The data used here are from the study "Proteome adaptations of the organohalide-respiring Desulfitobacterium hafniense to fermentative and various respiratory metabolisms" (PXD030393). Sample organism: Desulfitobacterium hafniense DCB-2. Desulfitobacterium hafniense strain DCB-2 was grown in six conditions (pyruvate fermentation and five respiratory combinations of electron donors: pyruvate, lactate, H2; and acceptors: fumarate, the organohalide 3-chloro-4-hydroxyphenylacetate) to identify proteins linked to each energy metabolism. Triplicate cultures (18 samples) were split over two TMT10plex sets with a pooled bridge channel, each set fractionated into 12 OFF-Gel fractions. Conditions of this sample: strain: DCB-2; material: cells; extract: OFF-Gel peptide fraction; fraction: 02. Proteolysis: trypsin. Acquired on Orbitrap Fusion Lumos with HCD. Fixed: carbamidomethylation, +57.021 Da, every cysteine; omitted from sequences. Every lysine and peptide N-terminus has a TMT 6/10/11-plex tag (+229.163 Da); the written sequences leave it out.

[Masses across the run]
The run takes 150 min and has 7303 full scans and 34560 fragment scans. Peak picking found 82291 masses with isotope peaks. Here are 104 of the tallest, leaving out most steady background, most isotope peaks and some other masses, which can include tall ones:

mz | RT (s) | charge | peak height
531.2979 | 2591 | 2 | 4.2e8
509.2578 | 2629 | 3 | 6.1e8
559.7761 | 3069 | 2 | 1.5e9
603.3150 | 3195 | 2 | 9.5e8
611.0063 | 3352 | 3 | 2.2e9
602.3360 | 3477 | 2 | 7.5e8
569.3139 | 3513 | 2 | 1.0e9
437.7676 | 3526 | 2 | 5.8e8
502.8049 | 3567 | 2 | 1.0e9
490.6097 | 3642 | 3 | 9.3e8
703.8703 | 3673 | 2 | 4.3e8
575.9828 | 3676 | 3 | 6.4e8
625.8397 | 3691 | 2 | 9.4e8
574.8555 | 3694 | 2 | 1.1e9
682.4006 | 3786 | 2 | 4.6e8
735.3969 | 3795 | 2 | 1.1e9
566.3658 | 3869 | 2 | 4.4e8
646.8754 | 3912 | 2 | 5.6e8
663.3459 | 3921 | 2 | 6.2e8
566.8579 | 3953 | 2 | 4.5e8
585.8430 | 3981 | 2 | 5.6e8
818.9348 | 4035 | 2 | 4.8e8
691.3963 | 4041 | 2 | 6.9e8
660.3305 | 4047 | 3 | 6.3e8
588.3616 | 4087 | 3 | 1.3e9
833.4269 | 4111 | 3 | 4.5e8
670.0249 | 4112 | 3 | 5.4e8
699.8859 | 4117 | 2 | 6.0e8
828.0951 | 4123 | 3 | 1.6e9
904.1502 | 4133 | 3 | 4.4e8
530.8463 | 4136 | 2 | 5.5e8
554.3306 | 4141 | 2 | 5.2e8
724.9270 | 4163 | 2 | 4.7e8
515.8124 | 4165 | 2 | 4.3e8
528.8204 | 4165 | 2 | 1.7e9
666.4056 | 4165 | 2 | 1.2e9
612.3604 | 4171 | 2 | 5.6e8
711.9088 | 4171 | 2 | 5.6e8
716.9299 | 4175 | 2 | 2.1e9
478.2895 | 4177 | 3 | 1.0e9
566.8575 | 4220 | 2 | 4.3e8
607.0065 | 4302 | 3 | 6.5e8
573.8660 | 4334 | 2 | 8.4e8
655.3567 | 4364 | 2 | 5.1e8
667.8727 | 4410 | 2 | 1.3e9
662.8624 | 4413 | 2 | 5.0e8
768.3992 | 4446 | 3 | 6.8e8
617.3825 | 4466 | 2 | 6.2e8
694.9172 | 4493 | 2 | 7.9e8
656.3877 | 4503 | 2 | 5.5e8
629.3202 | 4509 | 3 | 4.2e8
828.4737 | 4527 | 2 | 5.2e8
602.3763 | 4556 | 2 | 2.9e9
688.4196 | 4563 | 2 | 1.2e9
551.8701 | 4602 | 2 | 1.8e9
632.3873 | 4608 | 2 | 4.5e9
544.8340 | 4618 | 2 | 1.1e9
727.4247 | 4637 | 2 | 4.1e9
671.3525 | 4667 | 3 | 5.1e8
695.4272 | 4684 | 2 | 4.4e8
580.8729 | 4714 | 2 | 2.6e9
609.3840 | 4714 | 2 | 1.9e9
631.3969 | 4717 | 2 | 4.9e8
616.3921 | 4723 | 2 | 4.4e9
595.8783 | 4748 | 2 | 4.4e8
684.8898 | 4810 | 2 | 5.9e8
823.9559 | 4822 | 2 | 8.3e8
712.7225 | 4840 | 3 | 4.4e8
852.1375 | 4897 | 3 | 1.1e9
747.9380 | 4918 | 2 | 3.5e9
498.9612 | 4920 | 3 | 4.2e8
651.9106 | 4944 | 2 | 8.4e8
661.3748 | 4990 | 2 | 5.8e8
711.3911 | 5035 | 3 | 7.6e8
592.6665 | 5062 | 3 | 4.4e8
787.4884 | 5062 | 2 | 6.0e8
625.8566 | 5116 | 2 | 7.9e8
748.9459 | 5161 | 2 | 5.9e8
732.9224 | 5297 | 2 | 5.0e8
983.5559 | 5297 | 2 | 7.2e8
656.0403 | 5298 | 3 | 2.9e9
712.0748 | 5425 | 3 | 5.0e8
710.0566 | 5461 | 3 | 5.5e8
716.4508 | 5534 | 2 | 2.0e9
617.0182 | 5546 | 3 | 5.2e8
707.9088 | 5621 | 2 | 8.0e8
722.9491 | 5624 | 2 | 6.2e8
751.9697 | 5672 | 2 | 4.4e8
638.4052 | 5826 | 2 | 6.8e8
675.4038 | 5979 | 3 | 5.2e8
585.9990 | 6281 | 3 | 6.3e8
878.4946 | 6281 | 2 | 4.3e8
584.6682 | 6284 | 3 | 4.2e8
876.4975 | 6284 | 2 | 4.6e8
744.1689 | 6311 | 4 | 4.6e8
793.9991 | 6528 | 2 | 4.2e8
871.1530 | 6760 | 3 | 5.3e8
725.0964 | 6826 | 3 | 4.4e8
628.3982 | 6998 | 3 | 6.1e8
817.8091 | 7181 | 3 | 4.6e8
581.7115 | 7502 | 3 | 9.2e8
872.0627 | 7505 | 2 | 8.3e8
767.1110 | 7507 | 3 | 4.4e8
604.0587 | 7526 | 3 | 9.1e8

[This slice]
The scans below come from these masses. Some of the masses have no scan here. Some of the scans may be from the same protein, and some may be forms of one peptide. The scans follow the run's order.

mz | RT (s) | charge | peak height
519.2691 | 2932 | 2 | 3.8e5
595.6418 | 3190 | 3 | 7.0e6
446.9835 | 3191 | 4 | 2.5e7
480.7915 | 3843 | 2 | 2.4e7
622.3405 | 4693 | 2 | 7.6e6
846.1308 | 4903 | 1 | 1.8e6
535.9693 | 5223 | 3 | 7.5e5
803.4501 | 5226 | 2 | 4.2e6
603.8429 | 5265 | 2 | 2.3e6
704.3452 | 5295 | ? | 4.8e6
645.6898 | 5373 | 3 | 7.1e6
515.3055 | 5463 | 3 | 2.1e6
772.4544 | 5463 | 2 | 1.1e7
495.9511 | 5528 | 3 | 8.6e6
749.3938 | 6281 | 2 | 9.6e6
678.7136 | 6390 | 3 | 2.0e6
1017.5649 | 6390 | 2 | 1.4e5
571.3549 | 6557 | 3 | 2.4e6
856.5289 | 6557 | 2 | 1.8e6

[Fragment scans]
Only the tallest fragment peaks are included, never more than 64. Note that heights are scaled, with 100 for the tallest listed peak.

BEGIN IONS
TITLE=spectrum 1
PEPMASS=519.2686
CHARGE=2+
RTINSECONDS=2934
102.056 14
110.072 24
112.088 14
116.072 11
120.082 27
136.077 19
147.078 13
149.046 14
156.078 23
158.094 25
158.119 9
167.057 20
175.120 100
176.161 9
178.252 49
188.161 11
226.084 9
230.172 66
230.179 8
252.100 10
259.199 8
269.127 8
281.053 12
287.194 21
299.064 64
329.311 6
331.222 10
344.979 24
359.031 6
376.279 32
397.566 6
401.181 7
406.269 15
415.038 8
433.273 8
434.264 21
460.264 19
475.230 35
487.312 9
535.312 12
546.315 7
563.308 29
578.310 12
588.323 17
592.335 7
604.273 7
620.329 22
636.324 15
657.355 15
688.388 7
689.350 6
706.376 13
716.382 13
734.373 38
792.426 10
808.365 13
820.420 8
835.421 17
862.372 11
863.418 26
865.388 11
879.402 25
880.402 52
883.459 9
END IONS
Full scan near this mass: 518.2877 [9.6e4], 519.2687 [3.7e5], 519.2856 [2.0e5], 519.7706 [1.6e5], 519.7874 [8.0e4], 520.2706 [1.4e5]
Best hit: GFEGNER, 98%
Source protein: O-antigen polymerase (Dhaf_4478, B8FWI1)
Assigned peaks: 175.12 [y1] | 475.23 [y4] | 604.27 [y5] | 287.19 [b1] | 434.26 [b2] | 563.31 [b3] | 620.33 [b4] | 734.37 [b5] | 863.42 [b6] | 158.09 [y1-NH3] | 401.18 [y3-NH3] | 259.20 [a1] | 406.27 [a2] | 535.31 [a3] | 592.34 [a4] | 706.38 [a5] | 835.42 [a6] | 102.06 [imm E] | 112.09 [imm R-NH3] | 120.08 [imm F] | 230.17 [intact tag]

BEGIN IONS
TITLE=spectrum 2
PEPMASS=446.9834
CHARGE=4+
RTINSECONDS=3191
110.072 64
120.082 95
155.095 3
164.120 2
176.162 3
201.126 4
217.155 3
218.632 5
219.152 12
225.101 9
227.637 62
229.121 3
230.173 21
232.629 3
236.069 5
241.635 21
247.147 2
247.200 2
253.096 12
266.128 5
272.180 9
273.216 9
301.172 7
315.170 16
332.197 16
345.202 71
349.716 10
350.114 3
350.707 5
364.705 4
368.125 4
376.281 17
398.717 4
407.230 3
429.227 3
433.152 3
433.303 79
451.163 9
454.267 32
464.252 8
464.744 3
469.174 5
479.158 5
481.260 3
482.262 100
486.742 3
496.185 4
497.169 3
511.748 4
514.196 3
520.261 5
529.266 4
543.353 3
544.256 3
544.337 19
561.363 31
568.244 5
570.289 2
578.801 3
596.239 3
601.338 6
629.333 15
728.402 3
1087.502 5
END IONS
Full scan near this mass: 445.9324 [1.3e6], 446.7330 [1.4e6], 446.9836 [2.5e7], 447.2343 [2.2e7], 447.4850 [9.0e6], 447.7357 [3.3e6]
Best hit: DHFVEDDHQGK, 99%
Source protein: 4Fe-4S ferredoxin iron-sulfur binding domain protein (Dhaf_4270, B8FUK5)
Assigned peaks: 376.28 [y1] | 433.30 [y2] | 217.16 [y2(2+)] | 561.36 [y3] | 349.72 [y4(2+)] | 407.23 [y5(2+)] | 464.74 [y6(2+)] | 529.27 [y7(2+)] | 578.80 [y8(2+)] | 345.20 [b1] | 482.26 [b2] | 241.64 [b2(2+)] | 629.33 [b3] | 315.17 [b3(2+)] | 728.40 [b4] | 364.71 [b4(2+)] | 429.23 [b5(2+)] | 486.74 [b6(2+)] | 1087.50 [b7] | 544.26 [b7(2+)] | 543.35 [y3-H2O] | 544.34 [y3-NH3] | 398.72 [y5-NH3(2+)] | 520.26 [y7-H2O(2+)] | 570.29 [y8-NH3(2+)] | 464.25 [b2-H2O] | 232.63 [b2-H2O(2+)] | 454.27 [a2] | 601.34 [a3] | 201.13 [VE-CO internal] | 219.15 [FV-CO internal] | 225.10 [DH-CO internal] | 229.12 [VE internal] | 247.15 [FV internal] | 253.10 [DH internal] | 266.13 [HQ internal] | 368.13 [DDH internal] | 496.19 [DDHQ internal] | 497.17 [EDDH internal] | 110.07 [imm H] | 120.08 [imm F] | 230.17 [intact tag]

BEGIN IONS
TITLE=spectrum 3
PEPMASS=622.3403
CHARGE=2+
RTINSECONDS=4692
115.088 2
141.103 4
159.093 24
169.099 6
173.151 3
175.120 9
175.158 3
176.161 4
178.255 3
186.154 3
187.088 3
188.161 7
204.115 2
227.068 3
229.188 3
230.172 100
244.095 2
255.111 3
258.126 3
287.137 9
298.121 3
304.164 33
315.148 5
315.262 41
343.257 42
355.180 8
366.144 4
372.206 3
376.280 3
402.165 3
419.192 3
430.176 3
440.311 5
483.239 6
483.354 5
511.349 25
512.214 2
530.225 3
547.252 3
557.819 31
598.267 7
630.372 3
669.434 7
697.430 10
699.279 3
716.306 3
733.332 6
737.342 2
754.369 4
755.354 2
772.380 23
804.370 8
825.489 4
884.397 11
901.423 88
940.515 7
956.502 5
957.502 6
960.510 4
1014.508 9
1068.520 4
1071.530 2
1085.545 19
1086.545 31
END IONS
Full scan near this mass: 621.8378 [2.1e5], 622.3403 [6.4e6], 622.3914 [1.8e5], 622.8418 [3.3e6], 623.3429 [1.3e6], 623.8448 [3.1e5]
Best hit: LPAWQDRE, 99%
Source protein: Putative zinc ribbon domain-containing protein (Dhaf_3957, B8FSI2)
Assigned peaks: 304.16 [y2] | 419.19 [y3] | 547.25 [y4] | 733.33 [y5] | 804.37 [y6] | 901.42 [y7] | 343.26 [b1] | 440.31 [b2] | 511.35 [b3] | 697.43 [b4] | 825.49 [b5] | 940.52 [b6] | 287.14 [y2-NH3] | 402.17 [y3-NH3] | 530.23 [y4-NH3] | 716.31 [y5-NH3] | 884.40 [y7-NH3] | 315.26 [a1] | 483.35 [a3] | 669.43 [a4] | 141.10 [PA-CO internal] | 169.10 [PA internal] | 244.10 [QD internal] | 258.13 [AW internal] | 315.15 [WQ internal] | 355.18 [PAW internal] | 430.18 [WQD internal] | 483.24 [PAWQ internal] | 598.27 [PAWQD internal] | 754.37 [PAWQDR internal] | 159.09 [imm W] | 230.17 [intact tag]

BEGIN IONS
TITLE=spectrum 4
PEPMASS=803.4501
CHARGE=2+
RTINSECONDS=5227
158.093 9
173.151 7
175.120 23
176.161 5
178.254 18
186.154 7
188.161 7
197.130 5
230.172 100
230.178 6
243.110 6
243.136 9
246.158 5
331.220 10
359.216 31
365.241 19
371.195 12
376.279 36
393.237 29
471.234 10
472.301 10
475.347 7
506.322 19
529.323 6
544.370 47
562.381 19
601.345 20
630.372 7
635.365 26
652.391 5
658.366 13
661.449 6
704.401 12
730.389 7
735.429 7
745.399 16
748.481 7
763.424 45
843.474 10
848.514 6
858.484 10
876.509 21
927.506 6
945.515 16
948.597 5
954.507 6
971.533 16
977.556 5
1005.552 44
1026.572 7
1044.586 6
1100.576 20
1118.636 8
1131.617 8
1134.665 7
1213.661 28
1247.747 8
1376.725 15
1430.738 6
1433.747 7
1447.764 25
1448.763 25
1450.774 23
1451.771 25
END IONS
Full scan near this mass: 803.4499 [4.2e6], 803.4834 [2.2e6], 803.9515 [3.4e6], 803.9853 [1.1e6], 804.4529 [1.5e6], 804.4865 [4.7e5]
Best hit: YLEQLEINQAR, 99%
Source protein: cysteine-S-conjugate beta-lyase (Dhaf_4223, B8FUG0)
Assigned peaks: 175.12 [y1] | 246.16 [y2] | 601.35 [y5] | 730.39 [y6] | 843.47 [y7] | 971.53 [y8] | 1100.58 [y9] | 1213.66 [y10] | 393.24 [b1] | 506.32 [b2] | 635.37 [b3] | 763.42 [b4] | 876.51 [b5] | 1005.55 [b6] | 1118.64 [b7] | 158.09 [y1-NH3] | 471.23 [y4-NH3] | 954.51 [y8-NH3] | 365.24 [a1] | 735.43 [a4] | 848.51 [a5] | 977.56 [a6] | 371.20 [LEQ internal] | 230.17 [intact tag]

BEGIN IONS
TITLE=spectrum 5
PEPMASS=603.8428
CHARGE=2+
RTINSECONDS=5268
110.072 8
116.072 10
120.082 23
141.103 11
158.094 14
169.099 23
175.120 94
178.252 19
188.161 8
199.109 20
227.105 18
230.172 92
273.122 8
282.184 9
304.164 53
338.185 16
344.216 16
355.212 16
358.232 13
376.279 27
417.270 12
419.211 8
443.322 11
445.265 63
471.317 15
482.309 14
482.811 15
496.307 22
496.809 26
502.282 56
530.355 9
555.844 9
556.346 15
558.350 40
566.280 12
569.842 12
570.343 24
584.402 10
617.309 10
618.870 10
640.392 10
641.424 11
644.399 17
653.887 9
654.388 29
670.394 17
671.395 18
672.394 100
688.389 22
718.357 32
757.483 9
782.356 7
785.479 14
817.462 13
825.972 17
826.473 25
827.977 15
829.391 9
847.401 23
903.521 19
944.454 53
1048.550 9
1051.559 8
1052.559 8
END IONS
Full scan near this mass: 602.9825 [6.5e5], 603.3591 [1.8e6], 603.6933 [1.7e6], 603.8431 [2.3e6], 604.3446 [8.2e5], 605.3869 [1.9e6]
Best hit: AGILGFDER, 99%
Source protein: LemA family protein (Dhaf_0874, B8FX51)
Assigned peaks: 175.12 [y1] | 304.16 [y2] | 358.23 [b2] | 471.32 [b3] | 584.40 [b4] | 641.42 [b5] | 903.52 [b7] | 158.09 [y1-NH3] | 718.36 [y6-H2O] | 443.32 [a3] | 120.08 [imm F] | 230.17 [intact tag]

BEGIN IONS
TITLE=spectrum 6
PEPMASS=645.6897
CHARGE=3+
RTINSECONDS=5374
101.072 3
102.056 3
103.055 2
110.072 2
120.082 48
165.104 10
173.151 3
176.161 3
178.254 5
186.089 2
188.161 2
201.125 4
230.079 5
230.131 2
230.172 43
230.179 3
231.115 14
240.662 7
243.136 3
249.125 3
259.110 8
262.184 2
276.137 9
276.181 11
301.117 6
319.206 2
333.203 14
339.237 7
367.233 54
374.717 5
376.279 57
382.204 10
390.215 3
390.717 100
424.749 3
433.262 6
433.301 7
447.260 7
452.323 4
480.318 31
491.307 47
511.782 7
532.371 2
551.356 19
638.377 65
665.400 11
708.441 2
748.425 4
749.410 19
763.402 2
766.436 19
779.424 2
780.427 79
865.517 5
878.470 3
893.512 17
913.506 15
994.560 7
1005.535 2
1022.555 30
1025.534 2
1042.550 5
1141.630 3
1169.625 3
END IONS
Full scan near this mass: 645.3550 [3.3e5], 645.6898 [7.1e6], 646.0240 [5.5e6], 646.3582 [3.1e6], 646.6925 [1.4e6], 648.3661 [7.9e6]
Best hit: HIANDLEFQFDK, 99%
Source protein: O-antigen polymerase (Dhaf_4478, B8FWI1)
Assigned peaks: 376.28 [y1] | 491.31 [y2] | 638.38 [y3] | 766.44 [y4] | 913.51 [y5] | 1042.55 [y6] | 367.23 [b1] | 480.32 [b2] | 240.66 [b2(2+)] | 551.36 [b3] | 276.18 [b3(2+)] | 665.40 [b4] | 333.20 [b4(2+)] | 780.43 [b5] | 390.72 [b5(2+)] | 893.51 [b6] | 447.26 [b6(2+)] | 1022.56 [b7] | 511.78 [b7(2+)] | 1169.63 [b8] | 748.43 [y4-H2O] | 749.41 [y4-NH3] | 374.72 [y4-H2O(2+)] | 763.40 [b5-NH3] | 382.20 [b5-NH3(2+)] | 1005.54 [b7-NH3] | 339.24 [a1] | 452.32 [a2] | 865.52 [a6] | 994.56 [a7] | 1141.63 [a8] | 186.09 [AN internal] | 230.08 [ND internal] | 243.14 [LE internal] | 276.14 [FQ internal] | 301.12 [AND internal] | 101.07 [imm Q] | 102.06 [imm E] | 110.07 [imm H] | 120.08 [imm F] | 230.17 [intact tag]

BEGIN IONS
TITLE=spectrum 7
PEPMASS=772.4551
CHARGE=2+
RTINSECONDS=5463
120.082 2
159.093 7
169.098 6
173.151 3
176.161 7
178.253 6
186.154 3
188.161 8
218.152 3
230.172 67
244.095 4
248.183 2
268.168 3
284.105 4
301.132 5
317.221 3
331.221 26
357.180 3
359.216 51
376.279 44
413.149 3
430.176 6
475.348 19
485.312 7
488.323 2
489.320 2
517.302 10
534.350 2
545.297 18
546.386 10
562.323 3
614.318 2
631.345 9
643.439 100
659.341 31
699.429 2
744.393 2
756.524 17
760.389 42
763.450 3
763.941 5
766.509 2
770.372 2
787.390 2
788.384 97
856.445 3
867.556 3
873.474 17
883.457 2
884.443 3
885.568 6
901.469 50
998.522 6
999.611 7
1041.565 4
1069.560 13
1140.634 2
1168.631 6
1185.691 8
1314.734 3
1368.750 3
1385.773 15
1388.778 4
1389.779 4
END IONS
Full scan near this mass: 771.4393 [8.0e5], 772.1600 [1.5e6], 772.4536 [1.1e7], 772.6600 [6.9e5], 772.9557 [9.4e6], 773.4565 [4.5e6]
Best hit: EWNELPAVK, 99%
Source protein: 4Fe-4S ferredoxin iron-sulfur binding domain protein (Dhaf_4270, B8FUK5)
Assigned peaks: 376.28 [y1] | 475.35 [y2] | 546.39 [y3] | 643.44 [y4] | 756.52 [y5] | 885.57 [y6] | 999.61 [y7] | 1185.69 [y8] | 359.22 [b1] | 545.30 [b2] | 659.34 [b3] | 788.38 [b4] | 901.47 [b5] | 998.52 [b6] | 1069.56 [b7] | 1168.63 [b8] | 867.56 [y6-H2O] | 770.37 [b4-H2O] | 883.46 [b5-H2O] | 884.44 [b5-NH3] | 331.22 [a1] | 517.30 [a2] | 631.35 [a3] | 760.39 [a4] | 873.47 [a5] | 1041.57 [a7] | 1140.63 [a8] | 763.45 [precursor-H2O(2+)] | 763.94 [precursor-NH3(2+)] | 169.10 [PA internal] | 244.10 [NE internal] | 268.17 [PAV internal] | 301.13 [WN internal] | 357.18 [NEL internal] | 430.18 [WNE internal] | 159.09 [imm W] | 230.17 [intact tag]

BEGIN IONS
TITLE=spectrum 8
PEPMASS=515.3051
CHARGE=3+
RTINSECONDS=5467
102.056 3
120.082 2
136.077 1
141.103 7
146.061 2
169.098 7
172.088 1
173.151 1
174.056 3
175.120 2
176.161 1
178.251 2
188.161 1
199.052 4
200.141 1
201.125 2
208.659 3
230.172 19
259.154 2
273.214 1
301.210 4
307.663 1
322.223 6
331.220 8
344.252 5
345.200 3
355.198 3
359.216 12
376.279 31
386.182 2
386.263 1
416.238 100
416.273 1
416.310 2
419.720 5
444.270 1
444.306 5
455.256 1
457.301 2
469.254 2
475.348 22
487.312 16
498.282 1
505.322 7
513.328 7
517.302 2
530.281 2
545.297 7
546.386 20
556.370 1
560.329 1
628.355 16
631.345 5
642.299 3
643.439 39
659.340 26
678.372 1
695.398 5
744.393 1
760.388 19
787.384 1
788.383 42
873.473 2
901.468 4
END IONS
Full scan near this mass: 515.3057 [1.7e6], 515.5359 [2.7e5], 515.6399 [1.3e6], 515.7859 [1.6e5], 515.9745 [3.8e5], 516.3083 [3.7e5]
The same neutral mass as scan 7, in a different charge state and at about the same time. The peaks in common include scan 7's b2, b3, b4, b5, y1, y2, y3 and y4.
Best hit: EWNELPAVK, 99%
Source protein: 4Fe-4S ferredoxin iron-sulfur binding domain protein (Dhaf_4270, B8FUK5)
Assigned peaks: 376.28 [y1] | 475.35 [y2] | 546.39 [y3] | 643.44 [y4] | 322.22 [y4(2+)] | 359.22 [b1] | 545.30 [b2] | 659.34 [b3] | 788.38 [b4] | 901.47 [b5] | 331.22 [a1] | 517.30 [a2] | 631.35 [a3] | 760.39 [a4] | 873.47 [a5] | 141.10 [PA-CO internal] | 169.10 [PA internal] | 102.06 [imm E] | 230.17 [intact tag]

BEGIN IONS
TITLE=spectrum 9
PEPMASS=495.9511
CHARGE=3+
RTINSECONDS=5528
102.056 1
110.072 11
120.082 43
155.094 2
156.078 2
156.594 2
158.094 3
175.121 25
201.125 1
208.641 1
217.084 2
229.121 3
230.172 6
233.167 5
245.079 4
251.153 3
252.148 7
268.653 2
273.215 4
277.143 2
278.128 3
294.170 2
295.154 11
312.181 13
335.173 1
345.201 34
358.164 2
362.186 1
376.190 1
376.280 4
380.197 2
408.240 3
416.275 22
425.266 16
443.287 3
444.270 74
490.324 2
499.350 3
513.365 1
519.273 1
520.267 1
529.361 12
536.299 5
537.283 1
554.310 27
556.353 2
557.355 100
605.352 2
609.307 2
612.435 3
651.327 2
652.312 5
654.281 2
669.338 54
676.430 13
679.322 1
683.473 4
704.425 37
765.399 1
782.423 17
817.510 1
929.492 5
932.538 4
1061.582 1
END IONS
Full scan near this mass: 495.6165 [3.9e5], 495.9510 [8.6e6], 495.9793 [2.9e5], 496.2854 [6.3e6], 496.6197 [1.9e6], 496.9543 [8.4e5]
Best hit: DVLFIDEIHR, 99%
Source protein: Holliday junction branch migration complex subunit RuvB (ruvB, B8FQV5)
Assigned peaks: 175.12 [y1] | 312.18 [y2] | 156.59 [y2(2+)] | 425.27 [y3] | 554.31 [y4] | 669.34 [y5] | 335.17 [y5(2+)] | 782.42 [y6] | 929.49 [y7] | 345.20 [b1] | 444.27 [b2] | 557.36 [b3] | 704.43 [b4] | 817.51 [b5] | 932.54 [b6] | 1061.58 [b7] | 158.09 [y1-NH3] | 294.17 [y2-H2O] | 295.15 [y2-NH3] | 408.24 [y3-NH3] | 536.30 [y4-H2O] | 537.28 [y4-NH3] | 268.65 [y4-H2O(2+)] | 651.33 [y5-H2O] | 652.31 [y5-NH3] | 765.40 [y6-NH3] | 416.28 [a2] | 529.36 [a3] | 676.43 [a4] | 201.13 [ID-CO internal] | 217.08 [DE-CO internal] | 229.12 [ID internal] | 245.08 [DE internal] | 251.15 [IH internal] | 358.16 [IDE internal] | 362.19 [EIH-H2O internal] | 376.19 [FID internal] | 380.20 [EIH internal] | 102.06 [imm E] | 110.07 [imm H] | 120.08 [imm F] | 230.17 [intact tag]

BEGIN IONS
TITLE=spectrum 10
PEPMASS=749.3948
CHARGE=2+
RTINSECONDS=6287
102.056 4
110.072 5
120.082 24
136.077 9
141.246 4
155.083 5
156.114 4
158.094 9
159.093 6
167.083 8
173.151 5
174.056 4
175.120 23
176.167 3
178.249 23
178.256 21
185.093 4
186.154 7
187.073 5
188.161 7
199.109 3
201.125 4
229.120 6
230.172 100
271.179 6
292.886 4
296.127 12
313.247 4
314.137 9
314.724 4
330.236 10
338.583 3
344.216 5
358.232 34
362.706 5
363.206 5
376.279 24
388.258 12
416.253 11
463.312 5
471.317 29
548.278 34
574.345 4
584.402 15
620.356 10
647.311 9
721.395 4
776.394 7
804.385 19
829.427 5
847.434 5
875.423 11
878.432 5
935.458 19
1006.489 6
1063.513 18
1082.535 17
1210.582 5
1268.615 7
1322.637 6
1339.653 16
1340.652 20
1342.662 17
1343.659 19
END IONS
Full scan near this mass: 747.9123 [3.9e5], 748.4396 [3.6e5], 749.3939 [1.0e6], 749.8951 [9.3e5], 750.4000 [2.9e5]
Best hit: WFGEEGAGFLR, 99%
Source protein: cysteine-S-conjugate beta-lyase (Dhaf_4223, B8FUG0)
Assigned peaks: 175.12 [y1] | 620.36 [y6] | 1082.54 [y10] | 416.25 [b1] | 878.43 [b5] | 935.46 [b6] | 1006.49 [b7] | 1063.51 [b8] | 1210.58 [b9] | 158.09 [y1-NH3] | 271.18 [y2-NH3] | 388.26 [a1] | 102.06 [imm E] | 120.08 [imm F] | 159.09 [imm W] | 230.17 [intact tag]

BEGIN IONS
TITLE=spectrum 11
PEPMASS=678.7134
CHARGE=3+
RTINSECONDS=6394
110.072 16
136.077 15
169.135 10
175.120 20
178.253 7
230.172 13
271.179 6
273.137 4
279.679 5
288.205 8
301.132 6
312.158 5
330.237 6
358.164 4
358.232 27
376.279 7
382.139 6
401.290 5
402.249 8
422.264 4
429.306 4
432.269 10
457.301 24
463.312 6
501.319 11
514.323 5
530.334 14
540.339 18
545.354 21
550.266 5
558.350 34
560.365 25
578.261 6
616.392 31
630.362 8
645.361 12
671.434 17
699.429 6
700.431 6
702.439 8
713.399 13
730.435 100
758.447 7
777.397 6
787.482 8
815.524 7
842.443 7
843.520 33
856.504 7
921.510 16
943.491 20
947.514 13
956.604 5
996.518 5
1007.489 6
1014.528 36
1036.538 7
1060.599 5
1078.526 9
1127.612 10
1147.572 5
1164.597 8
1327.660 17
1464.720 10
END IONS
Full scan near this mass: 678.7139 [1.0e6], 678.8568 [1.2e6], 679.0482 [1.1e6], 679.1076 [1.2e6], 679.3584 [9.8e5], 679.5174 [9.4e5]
Best hit: TTLANIIATEM(ox)EVNIR, 99%
Source protein: Holliday junction branch migration complex subunit RuvB (ruvB, B8FQV5)
Assigned peaks: 175.12 [y1] | 288.21 [y2] | 402.25 [y3] | 501.32 [y4] | 630.36 [y5] | 777.40 [y6] | 1007.49 [y8] | 1078.53 [y9] | 432.27 [b2] | 545.35 [b3] | 616.39 [b4] | 730.44 [b5] | 843.52 [b6] | 956.60 [b7] | 271.18 [y2-NH3] | 713.40 [y6-CH4SO] | 842.44 [y7-CH4SO] | 943.49 [y8-CH4SO] | 1014.53 [y9-CH4SO] | 1127.61 [y10-CH4SO] | 702.44 [a5] | 815.52 [a6] | 230.17 [intact tag]
Another precursor seems to contribute: QVTLPVDEHHYQDYLDEILR/4 at m/z 678.86, with 401.29 [y3] | 457.30 [b2] | 530.33 [y4] | 558.35 [b3] | 645.36 [y5] | 671.43 [b4] | 758.45 [y6] | 921.51 [y7] | 1036.54 [y8] | 1164.60 [y9] | 1327.66 [y10] | 1464.72 [y11]

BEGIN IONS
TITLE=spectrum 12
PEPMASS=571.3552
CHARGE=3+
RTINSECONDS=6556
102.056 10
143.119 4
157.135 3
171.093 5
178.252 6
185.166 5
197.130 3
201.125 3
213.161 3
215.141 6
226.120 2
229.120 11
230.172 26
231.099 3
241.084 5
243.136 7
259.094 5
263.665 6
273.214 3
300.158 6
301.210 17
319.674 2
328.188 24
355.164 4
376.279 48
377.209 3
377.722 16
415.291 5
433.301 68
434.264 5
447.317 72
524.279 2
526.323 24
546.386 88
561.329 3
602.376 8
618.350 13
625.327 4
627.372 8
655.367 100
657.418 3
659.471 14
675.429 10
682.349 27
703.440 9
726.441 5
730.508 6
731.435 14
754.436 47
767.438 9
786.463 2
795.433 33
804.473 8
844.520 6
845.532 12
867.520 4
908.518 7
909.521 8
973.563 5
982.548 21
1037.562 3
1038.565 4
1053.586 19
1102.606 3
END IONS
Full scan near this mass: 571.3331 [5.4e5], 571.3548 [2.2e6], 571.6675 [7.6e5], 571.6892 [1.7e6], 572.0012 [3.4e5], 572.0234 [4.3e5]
Best hit: APQEVIDAIVAK, 99%
Source protein: cysteine-S-conjugate beta-lyase (Dhaf_4223, B8FUG0)
Assigned peaks: 376.28 [y1] | 447.32 [y2] | 546.39 [y3] | 659.47 [y4] | 730.51 [y5] | 845.53 [y6] | 301.21 [b1] | 526.32 [b3] | 655.37 [b4] | 754.44 [b5] | 867.52 [b6] | 982.55 [b7] | 1053.59 [b8] | 273.21 [a1] | 627.37 [a4] | 726.44 [a5] | 185.17 [VI-CO internal] | 201.13 [EV-CO internal] | 213.16 [VI internal] | 226.12 [PQ internal] | 229.12 [EV internal] | 300.16 [IDA internal] | 328.19 [VID internal] | 355.16 [PQE internal] | 102.06 [imm E] | 230.17 [intact tag]
Another precursor seems to contribute: M(ox)FTGIIEELGK/3 at m/z 571.33, with 433.30 [y2] | 524.28 [b2] | 625.33 [b3] | 675.43 [y4] | 682.35 [b4] | 795.43 [b5] | 804.47 [y5] | 908.52 [b6] | 1037.56 [b7]

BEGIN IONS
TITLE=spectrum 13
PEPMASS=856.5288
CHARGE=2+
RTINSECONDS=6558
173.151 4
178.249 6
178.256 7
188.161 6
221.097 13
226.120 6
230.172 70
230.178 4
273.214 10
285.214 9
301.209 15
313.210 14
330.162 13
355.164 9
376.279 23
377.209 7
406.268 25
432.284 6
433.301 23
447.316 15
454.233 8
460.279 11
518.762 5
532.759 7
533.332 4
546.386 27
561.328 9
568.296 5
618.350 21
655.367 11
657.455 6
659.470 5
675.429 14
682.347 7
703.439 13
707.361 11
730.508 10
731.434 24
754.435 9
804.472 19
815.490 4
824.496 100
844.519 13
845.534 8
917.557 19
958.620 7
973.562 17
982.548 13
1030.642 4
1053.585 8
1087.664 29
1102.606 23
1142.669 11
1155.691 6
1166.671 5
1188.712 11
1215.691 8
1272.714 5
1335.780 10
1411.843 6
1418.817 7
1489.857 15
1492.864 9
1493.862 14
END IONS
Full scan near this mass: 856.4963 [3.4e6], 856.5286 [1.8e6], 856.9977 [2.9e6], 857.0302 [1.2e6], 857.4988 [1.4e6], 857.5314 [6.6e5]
Same neutral mass as scan 12, at another charge and at about the same time. Recurring here: scan 12's b7, b8, y1, y2, y3, y4, y5 and y6.
Best hit: APQEVIDAIVAK, 99%
Source protein: cysteine-S-conjugate beta-lyase (Dhaf_4223, B8FUG0)
Assigned peaks: 376.28 [y1] | 447.32 [y2] | 546.39 [y3] | 659.47 [y4] | 730.51 [y5] | 845.53 [y6] | 958.62 [y7] | 1411.84 [y11] | 301.21 [b1] | 655.37 [b4] | 754.44 [b5] | 982.55 [b7] | 1053.59 [b8] | 1166.67 [b9] | 273.21 [a1] | 230.17 [intact tag]
Another precursor seems to contribute: M(ox)FTGIIEELGK/2 at m/z 856.50, with 433.30 [y2] | 675.43 [y4] | 682.35 [b4] | 804.47 [y5] | 917.56 [y6] | 1030.64 [y7] | 1087.66 [y8] | 1188.71 [y9] | 1335.78 [y10]

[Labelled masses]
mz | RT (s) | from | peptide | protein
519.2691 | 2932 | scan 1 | GFEGNER | O-antigen polymerase (B8FWI1)
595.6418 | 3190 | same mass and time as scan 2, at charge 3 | DHFVEDDHQGK | 4Fe-4S ferredoxin iron-sulfur binding domain protein (B8FUK5)
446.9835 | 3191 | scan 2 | DHFVEDDHQGK | 4Fe-4S ferredoxin iron-sulfur binding domain protein (B8FUK5)
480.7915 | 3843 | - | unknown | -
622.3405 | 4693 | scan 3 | LPAWQDRE | Putative zinc ribbon domain-containing protein (B8FSI2)
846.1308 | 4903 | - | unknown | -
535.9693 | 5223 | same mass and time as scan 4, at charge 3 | YLEQLEINQAR | cysteine-S-conjugate beta-lyase (B8FUG0)
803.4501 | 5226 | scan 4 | YLEQLEINQAR | cysteine-S-conjugate beta-lyase (B8FUG0)
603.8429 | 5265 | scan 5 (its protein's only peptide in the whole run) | AGILGFDER | LemA family protein (B8FX51) (rests on one peptide)
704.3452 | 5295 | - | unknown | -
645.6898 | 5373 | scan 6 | HIANDLEFQFDK | O-antigen polymerase (B8FWI1)
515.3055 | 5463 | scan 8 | EWNELPAVK | 4Fe-4S ferredoxin iron-sulfur binding domain protein (B8FUK5)
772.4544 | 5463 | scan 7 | EWNELPAVK | 4Fe-4S ferredoxin iron-sulfur binding domain protein (B8FUK5)
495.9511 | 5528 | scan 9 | DVLFIDEIHR | ruvB
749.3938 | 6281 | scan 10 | WFGEEGAGFLR | cysteine-S-conjugate beta-lyase (B8FUG0)
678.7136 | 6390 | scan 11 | TTLANIIATEM(ox)EVNIR | ruvB
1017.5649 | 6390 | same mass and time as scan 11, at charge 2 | TTLANIIATEM(ox)EVNIR | ruvB
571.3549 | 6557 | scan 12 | APQEVIDAIVAK | cysteine-S-conjugate beta-lyase (B8FUG0)
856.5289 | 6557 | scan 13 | APQEVIDAIVAK | cysteine-S-conjugate beta-lyase (B8FUG0)

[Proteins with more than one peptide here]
- Scans 1 and 6: 2 peptides of O-antigen polymerase (Dhaf_4478, B8FWI1). These scans cover residues 194-205 and 451-457 of its 608 residues.
- Scans 2, 7 and 8: 2 peptides of 4Fe-4S ferredoxin iron-sulfur binding domain protein (Dhaf_4270, B8FUK5). These scans cover residues 25-33 and 257-267 of its 271 residues.
- Scans 4, 10, 12 and 13: 3 peptides of cysteine-S-conjugate beta-lyase (Dhaf_4223, B8FUG0). These scans cover residues 46-57, 265-275 and 363-373 of its 397 residues.
- Scans 9 and 11: 2 peptides of Holliday junction branch migration complex subunit RuvB (ruvB, B8FQV5). These scans cover residues 66-81 and 105-114 of its 348 residues.